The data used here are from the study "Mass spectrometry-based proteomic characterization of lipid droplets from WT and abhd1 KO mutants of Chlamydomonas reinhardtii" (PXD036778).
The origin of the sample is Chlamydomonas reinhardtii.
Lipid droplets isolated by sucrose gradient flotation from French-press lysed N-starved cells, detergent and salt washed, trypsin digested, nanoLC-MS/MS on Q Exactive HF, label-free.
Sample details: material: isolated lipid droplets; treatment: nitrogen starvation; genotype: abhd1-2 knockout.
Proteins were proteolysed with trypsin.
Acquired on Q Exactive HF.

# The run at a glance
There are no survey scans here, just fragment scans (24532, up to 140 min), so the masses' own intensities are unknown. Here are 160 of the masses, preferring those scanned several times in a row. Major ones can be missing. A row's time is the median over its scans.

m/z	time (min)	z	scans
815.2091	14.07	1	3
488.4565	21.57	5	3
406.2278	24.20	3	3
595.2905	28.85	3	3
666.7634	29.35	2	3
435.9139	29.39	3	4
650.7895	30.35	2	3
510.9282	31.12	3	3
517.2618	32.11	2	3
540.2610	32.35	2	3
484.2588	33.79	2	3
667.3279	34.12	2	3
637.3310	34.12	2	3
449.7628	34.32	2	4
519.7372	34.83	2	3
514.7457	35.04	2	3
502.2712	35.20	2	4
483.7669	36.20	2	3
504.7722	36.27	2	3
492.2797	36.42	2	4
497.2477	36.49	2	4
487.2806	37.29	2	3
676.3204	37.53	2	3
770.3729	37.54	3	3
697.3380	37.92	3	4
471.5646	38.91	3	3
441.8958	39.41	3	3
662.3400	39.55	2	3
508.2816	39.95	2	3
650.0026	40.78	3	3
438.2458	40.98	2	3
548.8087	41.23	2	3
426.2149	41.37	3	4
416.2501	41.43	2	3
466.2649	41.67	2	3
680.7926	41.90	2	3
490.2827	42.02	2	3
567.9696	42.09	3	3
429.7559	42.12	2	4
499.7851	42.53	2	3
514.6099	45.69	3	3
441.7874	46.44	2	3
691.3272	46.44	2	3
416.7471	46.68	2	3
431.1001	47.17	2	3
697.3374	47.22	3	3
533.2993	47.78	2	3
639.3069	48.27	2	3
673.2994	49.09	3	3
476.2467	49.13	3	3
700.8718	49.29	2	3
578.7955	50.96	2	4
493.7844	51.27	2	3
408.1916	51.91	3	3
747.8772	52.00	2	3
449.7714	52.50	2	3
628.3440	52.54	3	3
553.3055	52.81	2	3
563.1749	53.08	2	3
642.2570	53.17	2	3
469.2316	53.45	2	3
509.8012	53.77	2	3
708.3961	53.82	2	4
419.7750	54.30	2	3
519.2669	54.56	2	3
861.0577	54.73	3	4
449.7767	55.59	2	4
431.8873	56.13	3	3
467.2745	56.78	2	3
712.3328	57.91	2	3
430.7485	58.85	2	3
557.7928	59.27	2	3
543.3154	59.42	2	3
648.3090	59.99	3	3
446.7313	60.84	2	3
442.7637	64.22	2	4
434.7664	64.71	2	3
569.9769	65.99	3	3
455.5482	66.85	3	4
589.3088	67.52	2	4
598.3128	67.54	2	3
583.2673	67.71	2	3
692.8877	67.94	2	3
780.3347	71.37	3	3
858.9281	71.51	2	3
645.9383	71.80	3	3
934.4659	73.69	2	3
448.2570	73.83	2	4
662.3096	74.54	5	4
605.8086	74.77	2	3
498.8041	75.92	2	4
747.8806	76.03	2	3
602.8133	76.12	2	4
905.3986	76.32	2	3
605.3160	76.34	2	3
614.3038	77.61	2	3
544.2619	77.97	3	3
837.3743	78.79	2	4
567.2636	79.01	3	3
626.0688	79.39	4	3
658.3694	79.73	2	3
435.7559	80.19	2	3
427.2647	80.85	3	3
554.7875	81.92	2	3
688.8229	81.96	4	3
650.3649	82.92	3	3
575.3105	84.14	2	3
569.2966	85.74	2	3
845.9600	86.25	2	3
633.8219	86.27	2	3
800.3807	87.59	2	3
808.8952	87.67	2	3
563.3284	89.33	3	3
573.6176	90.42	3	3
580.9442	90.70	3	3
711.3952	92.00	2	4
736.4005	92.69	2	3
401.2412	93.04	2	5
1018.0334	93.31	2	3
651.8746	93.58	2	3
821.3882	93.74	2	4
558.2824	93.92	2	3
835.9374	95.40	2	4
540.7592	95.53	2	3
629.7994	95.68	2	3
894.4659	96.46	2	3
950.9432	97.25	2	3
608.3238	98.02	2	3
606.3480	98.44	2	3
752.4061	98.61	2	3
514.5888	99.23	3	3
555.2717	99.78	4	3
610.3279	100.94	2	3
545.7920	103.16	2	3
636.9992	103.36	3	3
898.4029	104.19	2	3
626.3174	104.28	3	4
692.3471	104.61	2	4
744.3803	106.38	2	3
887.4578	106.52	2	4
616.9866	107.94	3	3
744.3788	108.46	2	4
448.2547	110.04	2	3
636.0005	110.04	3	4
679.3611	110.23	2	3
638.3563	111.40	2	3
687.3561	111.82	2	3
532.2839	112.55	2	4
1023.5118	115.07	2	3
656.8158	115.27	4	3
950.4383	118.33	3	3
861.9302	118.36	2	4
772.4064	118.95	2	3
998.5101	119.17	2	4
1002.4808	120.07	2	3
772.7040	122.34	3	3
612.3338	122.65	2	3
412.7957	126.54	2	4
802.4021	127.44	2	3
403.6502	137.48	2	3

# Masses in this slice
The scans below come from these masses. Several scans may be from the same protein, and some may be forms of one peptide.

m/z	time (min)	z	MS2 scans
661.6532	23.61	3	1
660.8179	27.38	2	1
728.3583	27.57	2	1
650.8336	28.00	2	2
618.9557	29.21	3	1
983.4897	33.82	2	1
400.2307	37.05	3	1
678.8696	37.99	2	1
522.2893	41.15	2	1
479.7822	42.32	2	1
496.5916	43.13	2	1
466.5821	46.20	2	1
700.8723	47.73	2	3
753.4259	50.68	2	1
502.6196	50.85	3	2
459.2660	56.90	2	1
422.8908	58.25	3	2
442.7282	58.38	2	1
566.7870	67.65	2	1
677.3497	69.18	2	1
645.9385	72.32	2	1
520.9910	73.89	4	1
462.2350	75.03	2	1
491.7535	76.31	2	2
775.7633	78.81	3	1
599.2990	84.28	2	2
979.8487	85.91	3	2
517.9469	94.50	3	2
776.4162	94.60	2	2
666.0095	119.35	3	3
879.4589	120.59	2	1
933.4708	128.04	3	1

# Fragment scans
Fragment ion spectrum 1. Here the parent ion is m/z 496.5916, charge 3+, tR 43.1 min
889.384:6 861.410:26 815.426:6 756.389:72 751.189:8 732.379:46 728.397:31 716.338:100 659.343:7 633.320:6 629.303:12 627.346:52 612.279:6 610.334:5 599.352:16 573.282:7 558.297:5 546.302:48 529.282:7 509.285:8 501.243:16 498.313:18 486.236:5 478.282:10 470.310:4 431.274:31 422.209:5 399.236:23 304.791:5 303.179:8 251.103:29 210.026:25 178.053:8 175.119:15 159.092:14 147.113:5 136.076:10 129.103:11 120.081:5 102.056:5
Best hit: RLEVEEWDKQR
Confidence: 0.99
From: Uncharacterized protein (CHLRE_12g532100v5, A0A2K3D4W3)
Fragment assignments: 102.056 -> imm E, 159.092 -> imm W, 175.119 -> y1, 303.179 -> y2, 399.236 -> b3, 422.209 -> y6-18(2+), 431.274 -> y3, 470.310 -> a4, 498.313 -> b4, 529.282 -> y4-17, 546.302 -> y4, 599.352 -> a5, 627.346 -> b5, 728.397 -> a6, 732.379 -> y5, 756.389 -> b6, 861.410 -> y6

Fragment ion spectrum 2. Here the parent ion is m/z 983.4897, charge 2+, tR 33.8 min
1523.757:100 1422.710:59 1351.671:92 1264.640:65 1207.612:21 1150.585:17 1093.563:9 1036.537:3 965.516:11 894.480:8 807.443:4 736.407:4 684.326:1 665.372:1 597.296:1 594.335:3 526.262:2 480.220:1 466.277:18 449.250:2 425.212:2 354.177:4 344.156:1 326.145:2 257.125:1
Best hit: AGGASVTASGGGGAASAAAGAPPPR
Confidence: 0.99
From: Alpha-1,3/1,6-mannosyltransferase ALG2 (CHLRE_02g095147v5, A0A2K3E1V4)
Fragment assignments: 257.125 -> b4, 326.145 -> b5-18, 344.156 -> b5, 425.212 -> b6-18, 449.250 -> y4-17, 466.277 -> y4, 526.262 -> b7-18, 594.335 -> y6, 597.296 -> b8-18, 665.372 -> y7, 684.326 -> b9-18, 736.407 -> y8, 807.443 -> y9, 894.480 -> y10, 965.516 -> y11, 1036.537 -> y12, 1093.563 -> y13, 1150.585 -> y14, 1207.612 -> y15, 1264.640 -> y16, 1351.671 -> y17, 1422.710 -> y18, 1523.757 -> y19

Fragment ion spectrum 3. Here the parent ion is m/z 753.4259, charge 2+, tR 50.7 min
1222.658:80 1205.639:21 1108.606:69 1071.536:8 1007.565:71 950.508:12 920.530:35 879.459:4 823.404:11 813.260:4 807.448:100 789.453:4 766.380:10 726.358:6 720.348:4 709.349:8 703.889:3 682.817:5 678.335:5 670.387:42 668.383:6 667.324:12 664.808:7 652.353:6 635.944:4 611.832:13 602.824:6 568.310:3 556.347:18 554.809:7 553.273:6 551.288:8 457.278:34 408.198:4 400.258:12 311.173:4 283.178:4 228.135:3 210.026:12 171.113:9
Best hit: VAINTSIHNVGPGVK
Confidence: 0.99
From: Uncharacterized protein (CHLRE_01g013700v5, A8HPF4)
Fragment assignments: 171.113 -> b2, 228.135 -> int. IN, 311.173 -> int. VGPG, 400.258 -> y4, 408.198 -> int. HNVG, 457.278 -> y5, 554.809 -> y11(2+), 556.347 -> y6, 568.310 -> b6-18, 602.824 -> y12-18(2+), 611.832 -> y12(2+), 670.387 -> y7, 703.889 -> y14(2+), 807.448 -> y8, 920.530 -> y9, 950.508 -> b9, 1007.565 -> y10, 1108.606 -> y11, 1205.639 -> y12-17, 1222.658 -> y12

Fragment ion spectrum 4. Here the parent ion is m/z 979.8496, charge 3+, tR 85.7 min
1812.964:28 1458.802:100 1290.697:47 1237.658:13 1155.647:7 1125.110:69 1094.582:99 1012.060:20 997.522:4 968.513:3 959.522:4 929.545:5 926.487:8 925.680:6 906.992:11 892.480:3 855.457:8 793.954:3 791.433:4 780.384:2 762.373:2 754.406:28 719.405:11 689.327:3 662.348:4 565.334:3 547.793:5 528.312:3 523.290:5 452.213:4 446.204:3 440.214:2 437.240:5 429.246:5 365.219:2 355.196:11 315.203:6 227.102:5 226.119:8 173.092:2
Best hit: TAFGSPQPEPLPEKPAPVPAATPEVNPAK
Confidence: 0.99
From: Reticulon-like protein (CHLRE_16g689087v5, A8JAH1)
Fragment assignments: 173.092 -> b2, 226.119 -> int. PQ, 227.102 -> int. PE, 315.203 -> y3, 355.196 -> int. PEK, 365.219 -> int. PAPV, 429.246 -> y4, 437.240 -> int. PEPL, 440.214 -> int. PEVN, 446.204 -> b5-18, 452.213 -> int. PQPE, 528.312 -> y5, 547.793 -> y11(2+), 565.334 -> int. PLPEK, 662.348 -> int. PQPEPL, 689.327 -> b7, 754.406 -> y7, 780.384 -> b15-17(2+), 793.954 -> y16(2+), 855.457 -> y8, 906.992 -> y18(2+), 926.487 -> y9, 997.522 -> y10, 1012.060 -> y20(2+), 1094.582 -> y11, 1125.110 -> y22(2+), 1237.658 -> y24(2+), 1290.697 -> y13, 1458.802 -> y15, 1812.964 -> y18

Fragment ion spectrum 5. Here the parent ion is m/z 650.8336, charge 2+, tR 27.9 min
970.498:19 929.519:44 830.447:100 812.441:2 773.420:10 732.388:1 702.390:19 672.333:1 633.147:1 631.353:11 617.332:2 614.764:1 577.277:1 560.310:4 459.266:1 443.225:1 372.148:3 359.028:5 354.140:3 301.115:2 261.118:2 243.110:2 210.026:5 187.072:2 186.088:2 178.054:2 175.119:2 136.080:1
Best hit: ADGQVGAAATAGGVR
Confidence: 0.99
From: Alkyl transferase (CHLRE_06g263289v5, A0A2K3DMU4)
Fragment assignments: 175.119 -> y1, 186.088 -> int. GQ, 187.072 -> b2, 301.115 -> int. DGQ, 354.140 -> b4-18, 372.148 -> b4, 459.266 -> y5, 560.310 -> y6, 631.353 -> y7, 702.390 -> y8, 773.420 -> y9, 812.441 -> y10-18, 830.447 -> y10, 929.519 -> y11

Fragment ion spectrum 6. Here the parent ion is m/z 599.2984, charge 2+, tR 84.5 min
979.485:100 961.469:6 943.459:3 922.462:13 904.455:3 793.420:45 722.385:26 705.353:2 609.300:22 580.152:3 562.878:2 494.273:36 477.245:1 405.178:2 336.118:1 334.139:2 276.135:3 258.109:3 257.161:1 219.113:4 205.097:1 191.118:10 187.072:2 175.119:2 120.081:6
Best hit: AFGEALDGYVR
Confidence: 0.99
From: Alpha-1,3/1,6-mannosyltransferase ALG2 (CHLRE_02g095147v5, A0A2K3E1V4)
Fragment assignments: 120.081 -> imm F, 175.119 -> y1, 187.072 -> int. GE, 191.118 -> a2, 205.097 -> int. FG, 219.113 -> b2, 257.161 -> y2-17, 258.109 -> int. GEA, 276.135 -> b3, 334.139 -> int. FGE, 336.118 -> int. DGY, 405.178 -> b4, 477.245 -> y4-17, 494.273 -> y4, 609.300 -> y5, 705.353 -> y6-17, 722.385 -> y6, 793.420 -> y7, 904.455 -> y8-18, 922.462 -> y8, 961.469 -> y9-18, 979.485 -> y9

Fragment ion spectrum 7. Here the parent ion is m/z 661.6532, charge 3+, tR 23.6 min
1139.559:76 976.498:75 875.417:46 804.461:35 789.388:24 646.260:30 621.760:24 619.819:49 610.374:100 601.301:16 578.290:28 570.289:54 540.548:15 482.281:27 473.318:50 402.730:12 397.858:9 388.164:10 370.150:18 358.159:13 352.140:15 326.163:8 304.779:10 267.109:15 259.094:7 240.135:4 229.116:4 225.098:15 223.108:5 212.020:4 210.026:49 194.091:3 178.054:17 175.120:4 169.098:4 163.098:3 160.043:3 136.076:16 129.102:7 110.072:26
Best hit: YSHEEVVYGDGHHGLRK
Confidence: 0.90
From: Uncharacterized protein (CHLRE_07g349350v5, A8IU42)
Fragment assignments: 110.072 -> imm H, 129.102 -> y1-18, 136.076 -> imm Y, 223.108 -> a2, 225.098 -> int. SH, 229.116 -> int. EV, 267.109 -> int. HE, 358.159 -> int. EEV, 370.150 -> b3-18, 388.164 -> b3, 402.730 -> y7(2+), 473.318 -> y4, 570.289 -> y10(2+), 610.374 -> y5, 619.819 -> y11(2+), 789.388 -> y14-18(2+), 804.461 -> y7, 976.498 -> y9, 1139.559 -> y10

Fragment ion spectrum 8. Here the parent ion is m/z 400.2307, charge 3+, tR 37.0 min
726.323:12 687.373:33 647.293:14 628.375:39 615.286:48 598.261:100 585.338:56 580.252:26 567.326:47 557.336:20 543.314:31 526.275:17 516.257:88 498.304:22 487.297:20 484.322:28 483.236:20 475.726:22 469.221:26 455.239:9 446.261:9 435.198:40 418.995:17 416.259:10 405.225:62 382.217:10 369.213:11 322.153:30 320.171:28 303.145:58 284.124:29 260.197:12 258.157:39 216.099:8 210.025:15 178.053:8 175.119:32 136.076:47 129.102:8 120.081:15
Best hit: LRVESAPADLK
Confidence: 0.99
From: glutaredoxin-dependent peroxiredoxin (CHLRE_02g080900v5, A8I7V2)
Fragment assignments: 129.102 -> y1-18, 260.197 -> y2, 446.261 -> y4, 498.304 -> b4, 543.314 -> y5, 567.326 -> b5-18, 585.338 -> b5

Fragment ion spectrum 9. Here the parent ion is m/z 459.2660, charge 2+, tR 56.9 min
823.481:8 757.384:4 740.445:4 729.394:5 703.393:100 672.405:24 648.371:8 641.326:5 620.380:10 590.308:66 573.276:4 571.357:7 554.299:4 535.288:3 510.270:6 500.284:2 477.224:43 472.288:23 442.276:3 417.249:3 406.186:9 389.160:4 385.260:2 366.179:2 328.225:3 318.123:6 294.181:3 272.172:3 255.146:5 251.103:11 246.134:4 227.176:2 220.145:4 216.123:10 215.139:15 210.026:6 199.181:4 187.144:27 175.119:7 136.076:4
Best hit: TLLLAAC(+57.02)R
Confidence: 0.99
From: Alpha-1,3/1,6-mannosyltransferase ALG2 (CHLRE_02g095147v5, A0A2K3E1V4)
Fragment assignments: 175.119 -> y1, 187.144 -> a2, 199.181 -> int. LL-28, 215.139 -> b2, 227.176 -> int. LL, 318.123 -> y2-17, 328.225 -> b3, 389.160 -> y3-17, 406.186 -> y3, 477.224 -> y4, 573.276 -> y5-17, 590.308 -> y5, 703.393 -> y6

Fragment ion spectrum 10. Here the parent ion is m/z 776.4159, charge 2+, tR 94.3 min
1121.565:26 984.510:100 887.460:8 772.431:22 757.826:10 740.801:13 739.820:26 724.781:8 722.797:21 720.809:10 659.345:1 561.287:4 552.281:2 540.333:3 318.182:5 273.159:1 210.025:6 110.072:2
Best hit: VAFIHPDLGLGGAER
Confidence: 0.90
From: Alpha-1,3/1,6-mannosyltransferase ALG2 (CHLRE_02g095147v5, A0A2K3E1V4)
Fragment assignments: 110.072 -> imm H, 318.182 -> b3, 552.281 -> y11-18(2+), 561.287 -> y11(2+), 659.345 -> y7, 772.431 -> y8, 887.460 -> y9, 984.510 -> y10, 1121.565 -> y11

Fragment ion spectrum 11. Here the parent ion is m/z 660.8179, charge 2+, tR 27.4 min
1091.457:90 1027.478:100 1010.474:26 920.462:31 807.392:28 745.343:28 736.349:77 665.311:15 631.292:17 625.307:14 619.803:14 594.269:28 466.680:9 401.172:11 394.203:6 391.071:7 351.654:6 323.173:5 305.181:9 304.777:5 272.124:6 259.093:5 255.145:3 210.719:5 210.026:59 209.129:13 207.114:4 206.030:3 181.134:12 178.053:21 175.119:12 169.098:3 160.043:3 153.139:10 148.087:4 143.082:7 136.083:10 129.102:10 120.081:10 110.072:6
Best hit: AAEELAAASSDSAK
Confidence: 0.99
From: Uncharacterized protein (CHLRE_12g525150v5, A0A2K3D4C3)
Fragment assignments: 129.102 -> y1-18, 143.082 -> b2, 272.124 -> b3, 305.181 -> y3, 401.172 -> b4, 594.269 -> y6, 625.307 -> y13(2+), 665.311 -> y7, 736.349 -> y8, 807.392 -> y9, 920.462 -> y10

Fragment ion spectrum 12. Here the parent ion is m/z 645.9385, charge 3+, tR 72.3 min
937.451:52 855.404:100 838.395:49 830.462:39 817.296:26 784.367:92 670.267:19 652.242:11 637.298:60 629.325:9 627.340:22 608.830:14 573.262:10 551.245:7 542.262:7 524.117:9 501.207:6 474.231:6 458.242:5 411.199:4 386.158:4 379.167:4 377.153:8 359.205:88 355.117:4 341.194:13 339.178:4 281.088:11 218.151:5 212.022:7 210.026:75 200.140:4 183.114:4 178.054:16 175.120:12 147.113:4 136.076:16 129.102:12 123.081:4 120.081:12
Best hit: C(+57.02)GHTVDM(+15.99)YTAFYDPSR
Confidence: 0.99
From: Alpha-1,3/1,6-mannosyltransferase ALG2 (CHLRE_02g095147v5, A0A2K3E1V4)
Fragment assignments: 120.081 -> imm F, 136.076 -> imm Y, 175.120 -> y1, 341.194 -> y3-18, 355.117 -> b3, 359.205 -> y3, 474.231 -> y4, 637.298 -> y5, 652.242 -> b6-18, 670.267 -> b6, 784.367 -> y6, 817.296 -> b7, 855.404 -> y7

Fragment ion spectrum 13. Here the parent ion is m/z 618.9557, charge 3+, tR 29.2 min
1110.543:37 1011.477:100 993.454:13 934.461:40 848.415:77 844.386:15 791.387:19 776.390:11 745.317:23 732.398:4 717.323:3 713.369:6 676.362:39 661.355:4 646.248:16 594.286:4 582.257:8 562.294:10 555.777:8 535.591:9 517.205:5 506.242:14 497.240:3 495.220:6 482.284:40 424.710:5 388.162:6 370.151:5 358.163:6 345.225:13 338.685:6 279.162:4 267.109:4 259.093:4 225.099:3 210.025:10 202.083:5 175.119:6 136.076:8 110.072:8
Relative to scan 7, the neutral mass is about 128.09 Da lighter. Recurring here: that scan's b3. Shifted by that mass, divided by the ion's charge: scan 7's y4 to 345.225 (y3 here), y5 to 482.284 (y4 here), y7 to 676.362 (y6 here), y7(2+) to 338.685 (y6(2+) here), y9 to 848.415 (y8 here).
Best hit: YSHEEVVYGDGHHGLR
Confidence: 0.99
From: Uncharacterized protein (CHLRE_07g349350v5, A8IU42)
Fragment assignments: 110.072 -> imm H, 136.076 -> imm Y, 175.119 -> y1, 225.099 -> int. SH, 259.093 -> int. EE, 267.109 -> int. HE, 338.685 -> y6(2+), 345.225 -> y3, 358.163 -> int. EEV, 370.151 -> b3-18, 388.162 -> b3, 424.710 -> y8(2+), 482.284 -> y4, 495.220 -> b8-18(2+), 497.240 -> y9-18(2+), 506.242 -> y9(2+), 517.205 -> b4, 535.591 -> y14(3+), 555.777 -> y10(2+), 646.248 -> b5, 676.362 -> y6, 717.323 -> a6, 745.317 -> b6, 791.387 -> y7, 844.386 -> b7, 848.415 -> y8, 1011.477 -> y9, 1110.543 -> y10

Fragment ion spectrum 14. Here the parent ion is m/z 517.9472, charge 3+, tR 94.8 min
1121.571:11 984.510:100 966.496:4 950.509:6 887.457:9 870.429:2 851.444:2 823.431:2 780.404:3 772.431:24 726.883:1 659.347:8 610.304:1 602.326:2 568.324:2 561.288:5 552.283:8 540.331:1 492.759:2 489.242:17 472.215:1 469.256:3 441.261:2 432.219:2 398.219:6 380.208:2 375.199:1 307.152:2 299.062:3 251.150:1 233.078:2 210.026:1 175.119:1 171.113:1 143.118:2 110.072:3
Same neutral mass as scan 10, in a different charge state and at about the same time. Shared peaks include scan 10's y7, y8, y9, y10, y11 and y11(2+).
Best hit: VAFIHPDLGLGGAER
Confidence: 0.99
From: Alpha-1,3/1,6-mannosyltransferase ALG2 (CHLRE_02g095147v5, A0A2K3E1V4)
Fragment assignments: 110.072 -> imm H, 143.118 -> a2, 171.113 -> b2, 175.119 -> y1, 251.150 -> int. IH, 375.199 -> y3, 398.219 -> int. FIH, 432.219 -> y4, 469.256 -> int. AFIH, 472.215 -> y5-17, 489.242 -> y5, 492.759 -> y10(2+), 540.331 -> a5, 552.283 -> y11-18(2+), 561.288 -> y11(2+), 568.324 -> b5, 602.326 -> y6, 659.347 -> y7, 726.883 -> y14(2+), 772.431 -> y8, 780.404 -> b7, 870.429 -> y9-17, 887.457 -> y9, 950.509 -> b9, 966.496 -> y10-18, 984.510 -> y10, 1121.571 -> y11

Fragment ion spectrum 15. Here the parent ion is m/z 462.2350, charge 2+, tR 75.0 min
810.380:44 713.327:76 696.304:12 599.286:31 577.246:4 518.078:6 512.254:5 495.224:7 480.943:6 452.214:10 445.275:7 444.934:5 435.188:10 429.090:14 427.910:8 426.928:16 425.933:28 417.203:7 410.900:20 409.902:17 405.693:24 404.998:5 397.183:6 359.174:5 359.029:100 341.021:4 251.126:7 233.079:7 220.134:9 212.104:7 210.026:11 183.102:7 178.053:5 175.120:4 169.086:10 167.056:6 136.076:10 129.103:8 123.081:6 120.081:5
Best hit: IPNFW(+31.99)SK
Confidence: 0.90
From: Uncharacterized protein (CHLRE_07g349350v5, A8IU42)
Fragment assignments: 120.081 -> imm F, 129.103 -> y1-18, 359.174 -> int. PNF, 397.183 -> y6-17(2+), 405.693 -> y6(2+), 435.188 -> y3-17, 452.214 -> y3, 577.246 -> int. PNFW(+31.99), 599.286 -> y4, 696.304 -> y5-17, 713.327 -> y5, 810.380 -> y6

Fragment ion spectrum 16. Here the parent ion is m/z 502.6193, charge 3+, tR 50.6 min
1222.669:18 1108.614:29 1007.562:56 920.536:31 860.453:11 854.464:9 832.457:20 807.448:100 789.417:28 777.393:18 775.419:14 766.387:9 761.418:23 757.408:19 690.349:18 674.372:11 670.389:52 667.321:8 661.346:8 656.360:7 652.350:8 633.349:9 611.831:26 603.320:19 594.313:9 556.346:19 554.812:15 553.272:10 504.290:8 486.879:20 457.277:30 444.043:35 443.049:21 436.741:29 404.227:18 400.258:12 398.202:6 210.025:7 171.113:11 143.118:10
Same neutral mass as scan 3, at another charge and at about the same time. The peaks in common include scan 3's y7, y8, y9, y10, y11, y11(2+), y12 and y12(2+).
Best hit: VAINTSIHNVGPGVK
Confidence: 0.99
From: Uncharacterized protein (CHLRE_01g013700v5, A8HPF4)
Fragment assignments: 143.118 -> a2, 171.113 -> b2, 400.258 -> y4, 404.227 -> y8(2+), 457.277 -> y5, 504.290 -> y10(2+), 554.812 -> y11(2+), 556.346 -> y6, 603.320 -> y12-17(2+), 611.831 -> y12(2+), 670.389 -> y7, 807.448 -> y8, 920.536 -> y9, 1007.562 -> y10, 1108.614 -> y11, 1222.669 -> y12

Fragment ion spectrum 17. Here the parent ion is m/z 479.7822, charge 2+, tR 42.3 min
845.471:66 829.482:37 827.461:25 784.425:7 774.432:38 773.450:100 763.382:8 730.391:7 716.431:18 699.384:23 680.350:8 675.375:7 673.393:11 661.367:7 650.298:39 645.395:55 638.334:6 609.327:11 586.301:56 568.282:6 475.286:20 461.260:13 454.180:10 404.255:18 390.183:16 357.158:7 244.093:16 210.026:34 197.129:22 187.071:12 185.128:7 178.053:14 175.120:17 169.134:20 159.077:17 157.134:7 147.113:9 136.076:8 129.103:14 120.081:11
Best hit: IATNEGLLK
Confidence: 0.98
From: WH1 domain-containing protein (CHLRE_07g339250v5, A0A2K3DKF3)
Fragment assignments: 129.103 -> y1-18, 147.113 -> y1, 157.134 -> a2, 185.128 -> b2, 568.282 -> b6-18, 673.393 -> y6, 774.432 -> y7, 827.461 -> y8-18, 845.471 -> y8
Likely co-fragmented peptide: DAGAGLASGLK, charge 2, m/z 480.26; its peaks: 187.071 -> b2, 244.093 -> b3, 475.286 -> y5, 645.395 -> y7, 716.431 -> y8, 773.450 -> y9

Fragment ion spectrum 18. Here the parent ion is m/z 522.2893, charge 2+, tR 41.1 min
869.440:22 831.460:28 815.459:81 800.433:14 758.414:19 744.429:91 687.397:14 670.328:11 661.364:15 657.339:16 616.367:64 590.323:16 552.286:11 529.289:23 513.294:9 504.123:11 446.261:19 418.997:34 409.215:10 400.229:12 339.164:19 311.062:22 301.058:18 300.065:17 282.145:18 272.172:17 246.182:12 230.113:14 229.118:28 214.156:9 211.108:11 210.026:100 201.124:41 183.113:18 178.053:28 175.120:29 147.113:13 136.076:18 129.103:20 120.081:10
Best hit: EVAGAGLAEVK
Confidence: 0.99
From: Uncharacterized protein (CHLRE_02g117950v5, A8JGT8)
Fragment assignments: 129.103 -> y1-18, 147.113 -> y1, 201.124 -> a2, 211.108 -> b2-18, 229.118 -> b2, 246.182 -> y2, 282.145 -> b3-18, 339.164 -> b4-18, 446.261 -> y4, 616.367 -> y6, 687.397 -> y7, 744.429 -> y8, 815.459 -> y9

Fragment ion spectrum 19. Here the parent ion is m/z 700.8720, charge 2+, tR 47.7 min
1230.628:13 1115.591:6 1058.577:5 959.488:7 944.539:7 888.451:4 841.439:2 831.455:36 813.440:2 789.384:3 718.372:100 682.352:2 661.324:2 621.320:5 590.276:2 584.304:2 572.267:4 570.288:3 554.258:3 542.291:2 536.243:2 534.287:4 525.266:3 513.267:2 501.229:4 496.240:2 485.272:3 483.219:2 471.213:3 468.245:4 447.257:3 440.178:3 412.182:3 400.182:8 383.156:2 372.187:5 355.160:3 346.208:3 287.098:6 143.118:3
Best hit: no peptide assigned

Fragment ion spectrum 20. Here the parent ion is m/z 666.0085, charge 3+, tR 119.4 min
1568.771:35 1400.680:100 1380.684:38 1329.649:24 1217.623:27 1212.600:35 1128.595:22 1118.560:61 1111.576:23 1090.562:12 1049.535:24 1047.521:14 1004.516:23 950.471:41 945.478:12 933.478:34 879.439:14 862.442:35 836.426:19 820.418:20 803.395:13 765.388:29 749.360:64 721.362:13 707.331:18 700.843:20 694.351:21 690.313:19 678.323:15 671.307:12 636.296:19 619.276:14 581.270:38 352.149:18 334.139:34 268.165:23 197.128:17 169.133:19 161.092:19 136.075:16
Best hit: AAAASRAC(+57.02)RTGAVAVSATM(+15.99)R picked at isotope +2
Confidence: 0.60
From: Isocitrate lyase (CHLRE_03g149250v5, A0A2K3DVM0), if the peptide is right
Fragment assignments: 581.270 -> y5, 803.395 -> y15-17(2+), 1217.623 -> y12-18

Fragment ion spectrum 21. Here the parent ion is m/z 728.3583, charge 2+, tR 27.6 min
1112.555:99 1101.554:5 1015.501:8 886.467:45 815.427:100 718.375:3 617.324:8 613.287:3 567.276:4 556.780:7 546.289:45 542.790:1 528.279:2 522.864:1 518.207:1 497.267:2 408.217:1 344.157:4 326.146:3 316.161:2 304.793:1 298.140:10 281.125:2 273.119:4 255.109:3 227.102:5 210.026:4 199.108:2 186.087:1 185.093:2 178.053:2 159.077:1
Best hit: SAGGAPEAPTAPSASGK
Confidence: 0.99
From: Uncharacterized protein (CHLRE_12g525150v5, A0A2K3D4C3)
Fragment assignments: 159.077 -> b2, 185.093 -> int. PS, 186.087 -> int. AGG, 199.108 -> int. PT, 227.102 -> int. PE, 255.109 -> b4-18, 273.119 -> b4, 298.140 -> int. APE, 316.161 -> a5, 326.146 -> b5-18, 344.157 -> b5, 408.217 -> y9(2+), 528.279 -> y6-18, 546.289 -> y6, 556.780 -> y12(2+), 567.276 -> int. PEAPTA, 617.324 -> y7, 718.375 -> y8, 815.427 -> y9, 886.467 -> y10, 1015.501 -> y11, 1112.555 -> y12

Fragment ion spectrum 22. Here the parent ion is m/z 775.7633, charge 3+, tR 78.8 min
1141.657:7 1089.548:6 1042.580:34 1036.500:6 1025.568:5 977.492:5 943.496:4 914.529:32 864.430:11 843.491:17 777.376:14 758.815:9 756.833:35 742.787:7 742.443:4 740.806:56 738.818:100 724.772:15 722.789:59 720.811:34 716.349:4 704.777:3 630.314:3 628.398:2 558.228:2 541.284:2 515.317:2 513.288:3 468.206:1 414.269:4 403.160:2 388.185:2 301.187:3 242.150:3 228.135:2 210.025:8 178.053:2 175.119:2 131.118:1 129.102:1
Best hit: LQGGEKVTGSVQVQATNLTLGPK
Confidence: 0.90
From: Uncharacterized protein (CHLRE_01g013700v5, A8HPF4)
Fragment assignments: 129.102 -> y1-18, 242.150 -> b2, 301.187 -> y3, 414.269 -> y4, 468.206 -> b5-17, 513.288 -> y10-17(2+), 515.317 -> y5, 628.398 -> y6, 742.443 -> y7, 843.491 -> y8, 914.529 -> y9, 1025.568 -> y10-17, 1042.580 -> y10, 1141.657 -> y11

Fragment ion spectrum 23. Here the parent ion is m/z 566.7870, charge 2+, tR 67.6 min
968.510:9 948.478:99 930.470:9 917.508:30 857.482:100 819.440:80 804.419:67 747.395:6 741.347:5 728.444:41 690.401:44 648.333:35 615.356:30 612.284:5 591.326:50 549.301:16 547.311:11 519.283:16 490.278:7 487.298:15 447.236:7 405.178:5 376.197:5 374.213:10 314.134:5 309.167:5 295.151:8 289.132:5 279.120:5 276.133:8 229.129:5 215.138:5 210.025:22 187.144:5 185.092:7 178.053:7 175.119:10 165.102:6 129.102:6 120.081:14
Best hit: SPEEVTALMR
Confidence: 0.99
From: Alkyl transferase (CHLRE_06g263289v5, A0A2K3DMU4)
Fragment assignments: 175.119 -> y1, 185.092 -> b2, 289.132 -> y2-17, 314.134 -> b3, 490.278 -> y4, 591.326 -> y5, 690.401 -> y6, 819.440 -> y7, 930.470 -> y8-18, 948.478 -> y8
Likely co-fragmented peptide: FQELQLAAGR, charge 2, m/z 566.81; its peaks: 276.133 -> b2, 374.213 -> y4, 405.178 -> b3, 487.298 -> y5, 615.356 -> y6, 728.444 -> y7, 857.482 -> y8

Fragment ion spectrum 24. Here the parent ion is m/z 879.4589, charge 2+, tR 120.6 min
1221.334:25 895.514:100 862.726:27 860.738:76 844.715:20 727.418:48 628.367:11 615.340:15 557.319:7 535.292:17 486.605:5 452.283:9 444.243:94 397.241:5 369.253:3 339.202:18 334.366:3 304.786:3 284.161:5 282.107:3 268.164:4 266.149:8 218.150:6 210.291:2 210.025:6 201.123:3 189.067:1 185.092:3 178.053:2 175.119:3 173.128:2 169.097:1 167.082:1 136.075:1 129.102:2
Best hit: GMDPSVLYPAVAIPEAK
Confidence: 0.90
From: Alpha-1,3/1,6-mannosyltransferase ALG2 (CHLRE_02g095147v5, A0A2K3E1V4)
Fragment assignments: 129.102 -> y1-18, 136.075 -> imm Y, 167.082 -> int. PS-18, 169.097 -> int. PA, 185.092 -> int. PS, 189.067 -> b2, 201.123 -> y2-17, 218.150 -> y2, 266.149 -> int. PSV-18, 268.164 -> int. PAV, 284.161 -> int. PSV, 339.202 -> int. PAVA, 397.241 -> int. PSVL, 444.243 -> y4, 452.283 -> int. PAVAI, 557.319 -> y5, 628.367 -> y6, 727.418 -> y7, 895.514 -> y9

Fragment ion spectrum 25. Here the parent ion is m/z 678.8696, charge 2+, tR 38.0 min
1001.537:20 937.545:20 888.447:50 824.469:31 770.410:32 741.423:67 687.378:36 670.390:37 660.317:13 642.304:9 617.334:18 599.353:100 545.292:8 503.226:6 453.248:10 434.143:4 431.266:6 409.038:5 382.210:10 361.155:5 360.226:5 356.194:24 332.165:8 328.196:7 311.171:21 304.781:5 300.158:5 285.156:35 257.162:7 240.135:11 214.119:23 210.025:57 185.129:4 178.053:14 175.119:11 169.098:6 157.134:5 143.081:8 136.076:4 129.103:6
Best hit: AAAAAIM(+15.99)AAPAAAAAK
Confidence: 0.99
From: hexokinase (CHLRE_02g117500v5, A8JGU7)
Fragment assignments: 129.103 -> y1-18, 143.081 -> b2, 157.134 -> int. AI-28, 169.098 -> int. AP, 185.129 -> int. AI, 214.119 -> b3, 240.135 -> int. AAP, 257.162 -> a4, 285.156 -> b4, 311.171 -> int. AAPA, 328.196 -> a5, 332.165 -> int. AIM(+15.99), 356.194 -> b5, 360.226 -> y4, 382.210 -> int. PAAAA, 431.266 -> y5, 453.248 -> int. PAAAAA, 599.353 -> y7, 670.390 -> y8, 741.423 -> y9, 824.469 -> y10-64, 937.545 -> y11-64, 1001.537 -> y11

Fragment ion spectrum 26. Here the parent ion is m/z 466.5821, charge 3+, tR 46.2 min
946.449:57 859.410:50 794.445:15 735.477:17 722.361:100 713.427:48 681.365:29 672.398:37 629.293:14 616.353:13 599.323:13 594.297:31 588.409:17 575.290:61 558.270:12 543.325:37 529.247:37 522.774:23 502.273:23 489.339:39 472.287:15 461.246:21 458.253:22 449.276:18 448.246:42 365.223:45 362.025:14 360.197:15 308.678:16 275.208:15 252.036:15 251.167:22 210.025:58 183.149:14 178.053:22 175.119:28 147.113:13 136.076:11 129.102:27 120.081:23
Best hit: LPLQSHFNTGAGR
Confidence: 0.99
From: Cytosolic endo-beta-N-acetylglucosaminidase TIM barrel domain-containing protein (CHLRE_13g582250v5, A0A2K3D0F9)
Fragment assignments: 120.081 -> imm F, 175.119 -> y1, 183.149 -> a2, 360.197 -> y4, 461.246 -> y5, 529.247 -> y10-17(2+), 558.270 -> y6-17, 575.290 -> y6, 594.297 -> y11(2+), 722.361 -> y7, 859.410 -> y8, 946.449 -> y9

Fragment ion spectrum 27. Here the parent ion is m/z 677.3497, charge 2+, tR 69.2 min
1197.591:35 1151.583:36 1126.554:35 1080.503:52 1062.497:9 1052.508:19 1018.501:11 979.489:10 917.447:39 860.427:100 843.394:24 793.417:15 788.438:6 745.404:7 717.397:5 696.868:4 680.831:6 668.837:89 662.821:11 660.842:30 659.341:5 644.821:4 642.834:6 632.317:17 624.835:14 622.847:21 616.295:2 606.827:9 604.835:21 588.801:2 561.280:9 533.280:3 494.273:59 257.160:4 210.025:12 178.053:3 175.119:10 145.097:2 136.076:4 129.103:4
Relative to scan 6, this peptide measures about 156.10 Da heavier. The peaks in common include scan 6's y1, y4, y7 and y9. Moved by the same mass: scan 6's b4 to 561.280 (b5 here).
Best hit: RAFGEALDGYVR
Confidence: 0.99
From: Alpha-1,3/1,6-mannosyltransferase ALG2 (CHLRE_02g095147v5, A0A2K3E1V4)
Fragment assignments: 136.076 -> imm Y, 175.119 -> y1, 257.160 -> y2-17, 494.273 -> y4, 533.280 -> a5, 561.280 -> b5, 632.317 -> b6, 668.837 -> precursor-17(2+), 745.404 -> b7, 793.417 -> y7, 843.394 -> b8-17, 860.427 -> b8, 917.447 -> b9, 979.489 -> y9, 1062.497 -> b10-18, 1080.503 -> b10, 1126.554 -> y10, 1197.591 -> y11

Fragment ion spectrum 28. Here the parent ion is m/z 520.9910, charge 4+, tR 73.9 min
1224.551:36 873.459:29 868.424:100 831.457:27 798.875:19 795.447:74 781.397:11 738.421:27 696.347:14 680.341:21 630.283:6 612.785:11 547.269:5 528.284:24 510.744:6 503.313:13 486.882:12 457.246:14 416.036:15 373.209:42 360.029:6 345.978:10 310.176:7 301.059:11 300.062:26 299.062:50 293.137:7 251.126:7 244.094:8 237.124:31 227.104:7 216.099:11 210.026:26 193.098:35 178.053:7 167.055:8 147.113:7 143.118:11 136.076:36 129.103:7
Best hit: GYTYDFEHGPHYLQPEK
Confidence: 0.60
From: Uncharacterized protein (CHLRE_07g349350v5, A8IU42), if the peptide is right
Fragment assignments: 129.103 -> y1-18, 136.076 -> imm Y, 147.113 -> y1, 193.098 -> a2, 373.209 -> y3, 798.875 -> y13(2+)

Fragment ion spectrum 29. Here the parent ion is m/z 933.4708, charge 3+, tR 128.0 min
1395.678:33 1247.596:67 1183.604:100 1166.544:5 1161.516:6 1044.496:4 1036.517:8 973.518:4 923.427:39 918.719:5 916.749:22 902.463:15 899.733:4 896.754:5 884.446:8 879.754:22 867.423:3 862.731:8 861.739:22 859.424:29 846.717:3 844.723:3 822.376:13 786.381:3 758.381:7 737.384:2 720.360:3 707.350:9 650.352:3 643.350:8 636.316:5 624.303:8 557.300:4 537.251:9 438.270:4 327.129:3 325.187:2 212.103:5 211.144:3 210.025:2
Best hit: VTLENPTFPIINPDPNITDAVTNM(+15.99)R
Confidence: 0.90
From: NADH:ubiquinone oxidoreductase 20,9 kD-like subunit (CHLRE_06g267200v5, Q6UP28)
Fragment assignments: 325.187 -> int. INP, 327.129 -> int. NPD, 438.270 -> int. PIIN, 537.251 -> y4, 557.300 -> b5, 624.303 -> y11(2+), 636.316 -> y5, 643.350 -> y6-64, 650.352 -> int. PIINPD, 707.350 -> y6, 737.384 -> b7-18, 758.381 -> y7-64, 822.376 -> y7, 859.424 -> y8-64, 884.446 -> b8-18, 902.463 -> b8, 923.427 -> y8, 1036.517 -> y9, 1183.604 -> y11-64, 1247.596 -> y11

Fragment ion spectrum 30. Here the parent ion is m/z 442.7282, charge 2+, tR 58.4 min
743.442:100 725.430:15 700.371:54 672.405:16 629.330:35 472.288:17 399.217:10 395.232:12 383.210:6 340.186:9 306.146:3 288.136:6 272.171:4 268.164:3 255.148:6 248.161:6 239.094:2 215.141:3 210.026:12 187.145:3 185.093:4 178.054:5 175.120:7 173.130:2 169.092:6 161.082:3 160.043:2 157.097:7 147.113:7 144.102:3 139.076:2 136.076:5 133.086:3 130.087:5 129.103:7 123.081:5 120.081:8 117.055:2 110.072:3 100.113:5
Best hit: SPASFFTK
Confidence: 0.99
From: Putative ABC transporter (CrMRP2, Q50JT7)
Fragment assignments: 120.081 -> imm F, 129.103 -> y1-18, 130.087 -> y1-17, 147.113 -> y1, 157.097 -> a2, 185.093 -> b2, 248.161 -> y2, 288.136 -> int. ASF-18, 306.146 -> int. ASF, 395.232 -> y3, 399.217 -> y7(2+), 629.330 -> y5, 700.371 -> y6

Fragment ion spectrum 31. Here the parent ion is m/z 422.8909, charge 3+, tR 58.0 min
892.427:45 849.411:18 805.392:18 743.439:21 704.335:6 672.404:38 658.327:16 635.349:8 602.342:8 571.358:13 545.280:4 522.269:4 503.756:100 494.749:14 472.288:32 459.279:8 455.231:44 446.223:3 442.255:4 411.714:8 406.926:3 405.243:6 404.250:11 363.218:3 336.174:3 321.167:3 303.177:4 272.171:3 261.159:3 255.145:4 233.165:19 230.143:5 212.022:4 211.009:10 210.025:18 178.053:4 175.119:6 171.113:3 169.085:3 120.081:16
Best hit: FLPSFTDRQR
Confidence: 0.99
From: Alpha-1,3/1,6-mannosyltransferase ALG2 (CHLRE_02g095147v5, A0A2K3E1V4)
Fragment assignments: 120.081 -> imm F, 175.119 -> y1, 230.143 -> y3(2+), 233.165 -> a2, 261.159 -> b2, 303.177 -> y2, 336.174 -> y8(3+), 411.714 -> y6(2+), 442.255 -> y3-17, 446.223 -> y7-18(2+), 455.231 -> y7(2+), 459.279 -> y3, 494.749 -> y8-18(2+), 503.756 -> y8(2+), 658.327 -> y5-17, 704.335 -> int. PSFTDR, 805.392 -> y6-17, 892.427 -> y7-17

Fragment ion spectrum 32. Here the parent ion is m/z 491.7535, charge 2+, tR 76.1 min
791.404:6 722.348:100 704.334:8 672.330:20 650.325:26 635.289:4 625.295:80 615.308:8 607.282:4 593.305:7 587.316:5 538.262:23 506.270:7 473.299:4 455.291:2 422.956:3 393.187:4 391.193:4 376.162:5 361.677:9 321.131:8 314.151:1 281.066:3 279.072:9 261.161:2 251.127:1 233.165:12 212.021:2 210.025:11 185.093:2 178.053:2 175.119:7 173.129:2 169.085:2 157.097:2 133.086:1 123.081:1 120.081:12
Relative to scan 31, the neutral mass is about 284.16 Da lighter. Shared peaks include scan 31's b2 and y1. Moved by the same mass, divided by the ion's charge: scan 31's y8(2+) to 361.677 (y6(2+) here).
Best hit: FLPSFTDR
Confidence: 0.99
From: Alpha-1,3/1,6-mannosyltransferase ALG2 (CHLRE_02g095147v5, A0A2K3E1V4)
Fragment assignments: 120.081 -> imm F, 157.097 -> int. PS-28, 175.119 -> y1, 185.093 -> int. PS, 233.165 -> a2, 261.161 -> b2, 361.677 -> y6(2+), 391.193 -> y3, 538.262 -> y4, 607.282 -> y5-18, 625.295 -> y5, 704.334 -> y6-18, 722.348 -> y6

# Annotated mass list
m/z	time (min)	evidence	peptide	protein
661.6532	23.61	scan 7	YSHEEVVYGDGHHGLRK	Uncharacterized protein (A8IU42)
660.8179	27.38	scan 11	AAEELAAASSDSAK	Uncharacterized protein (A0A2K3D4C3)
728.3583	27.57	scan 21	SAGGAPEAPTAPSASGK	Uncharacterized protein (A0A2K3D4C3)
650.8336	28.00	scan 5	ADGQVGAAATAGGVR	Alkyl transferase (A0A2K3DMU4)
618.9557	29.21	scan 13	YSHEEVVYGDGHHGLR	Uncharacterized protein (A8IU42)
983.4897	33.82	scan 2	AGGASVTASGGGGAASAAAGAPPPR	Alpha-1,3/1,6-mannosyltransferase ALG2 (A0A2K3E1V4)
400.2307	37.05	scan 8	LRVESAPADLK	glutaredoxin-dependent peroxiredoxin (A8I7V2)
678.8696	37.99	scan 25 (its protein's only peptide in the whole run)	AAAAAIM(+15.99)AAPAAAAAK	hexokinase (A8JGU7) (rests on one peptide)
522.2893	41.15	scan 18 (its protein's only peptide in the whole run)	EVAGAGLAEVK	Uncharacterized protein (A8JGT8) (rests on one peptide)
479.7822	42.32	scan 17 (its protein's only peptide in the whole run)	IATNEGLLK	WH1 domain-containing protein (A0A2K3DKF3) (rests on one peptide)
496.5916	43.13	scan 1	RLEVEEWDKQR	Uncharacterized protein (A0A2K3D4W3)
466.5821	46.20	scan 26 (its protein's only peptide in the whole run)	LPLQSHFNTGAGR	Cytosolic endo-beta-N-acetylglucosaminidase TIM barrel domain-containing protein (A0A2K3D0F9) (rests on one peptide)
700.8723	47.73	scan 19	unlabelled	-
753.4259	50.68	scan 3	VAINTSIHNVGPGVK	Uncharacterized protein (A8HPF4)
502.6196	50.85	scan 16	VAINTSIHNVGPGVK	Uncharacterized protein (A8HPF4)
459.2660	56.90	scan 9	TLLLAAC(+57.02)R	Alpha-1,3/1,6-mannosyltransferase ALG2 (A0A2K3E1V4)
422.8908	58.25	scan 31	FLPSFTDRQR	Alpha-1,3/1,6-mannosyltransferase ALG2 (A0A2K3E1V4)
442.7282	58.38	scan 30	SPASFFTK	CrMRP2
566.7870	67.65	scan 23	SPEEVTALMR	Alkyl transferase (A0A2K3DMU4)
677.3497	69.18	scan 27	RAFGEALDGYVR	Alpha-1,3/1,6-mannosyltransferase ALG2 (A0A2K3E1V4)
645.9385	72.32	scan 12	C(+57.02)GHTVDM(+15.99)YTAFYDPSR	Alpha-1,3/1,6-mannosyltransferase ALG2 (A0A2K3E1V4)
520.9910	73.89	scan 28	GYTYDFEHGPHYLQPEK (uncertain)	Uncharacterized protein (A8IU42), if the peptide is right
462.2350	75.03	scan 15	IPNFW(+31.99)SK	Uncharacterized protein (A8IU42)
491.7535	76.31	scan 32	FLPSFTDR	Alpha-1,3/1,6-mannosyltransferase ALG2 (A0A2K3E1V4)
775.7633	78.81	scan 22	LQGGEKVTGSVQVQATNLTLGPK	Uncharacterized protein (A8HPF4)
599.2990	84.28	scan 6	AFGEALDGYVR	Alpha-1,3/1,6-mannosyltransferase ALG2 (A0A2K3E1V4)
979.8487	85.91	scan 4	TAFGSPQPEPLPEKPAPVPAATPEVNPAK	Reticulon-like protein (A8JAH1)
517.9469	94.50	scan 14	VAFIHPDLGLGGAER	Alpha-1,3/1,6-mannosyltransferase ALG2 (A0A2K3E1V4)
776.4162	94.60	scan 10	VAFIHPDLGLGGAER	Alpha-1,3/1,6-mannosyltransferase ALG2 (A0A2K3E1V4)
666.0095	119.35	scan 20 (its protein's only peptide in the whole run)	AAAASRAC(+57.02)RTGAVAVSATM(+15.99)R picked at isotope +2 (uncertain)	Isocitrate lyase (A0A2K3DVM0), if the peptide is right (rests on one peptide)
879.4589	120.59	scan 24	GMDPSVLYPAVAIPEAK	Alpha-1,3/1,6-mannosyltransferase ALG2 (A0A2K3E1V4)
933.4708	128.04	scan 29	VTLENPTFPIINPDPNITDAVTNM(+15.99)R	NADH:ubiquinone oxidoreductase 20,9 kD-like subunit (Q6UP28)

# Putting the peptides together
- Scans 2, 6, 9, 10, 12, 14, 24, 27, 31 and 32: 9 peptides of Alpha-1,3/1,6-mannosyltransferase ALG2 (CHLRE_02g095147v5, A0A2K3E1V4). These scans cover residues 9-23, 35-50, 194-210, 264-288, 324-341 and 437-448 of its 471 residues.
- Scans 3, 16 and 22: 2 peptides of Uncharacterized protein (CHLRE_01g013700v5, A8HPF4). These scans cover residues 83-97 and 250-272 of its 280 residues.
- Scans 5 and 23: 2 peptides of Alkyl transferase (CHLRE_06g263289v5, A0A2K3DMU4). These scans cover residues 96-105 and 302-316 of its 462 residues.
- Scans 7, 13 and 15: 3 peptides of Uncharacterized protein (CHLRE_07g349350v5, A8IU42). These scans cover residues 32-48 and 66-72 of its 101 residues. Scan 28 may belong here too.
- Scans 11 and 21: 2 peptides of Uncharacterized protein (CHLRE_12g525150v5, A0A2K3D4C3). These scans cover residues 173-186 and 389-405 of its 670 residues.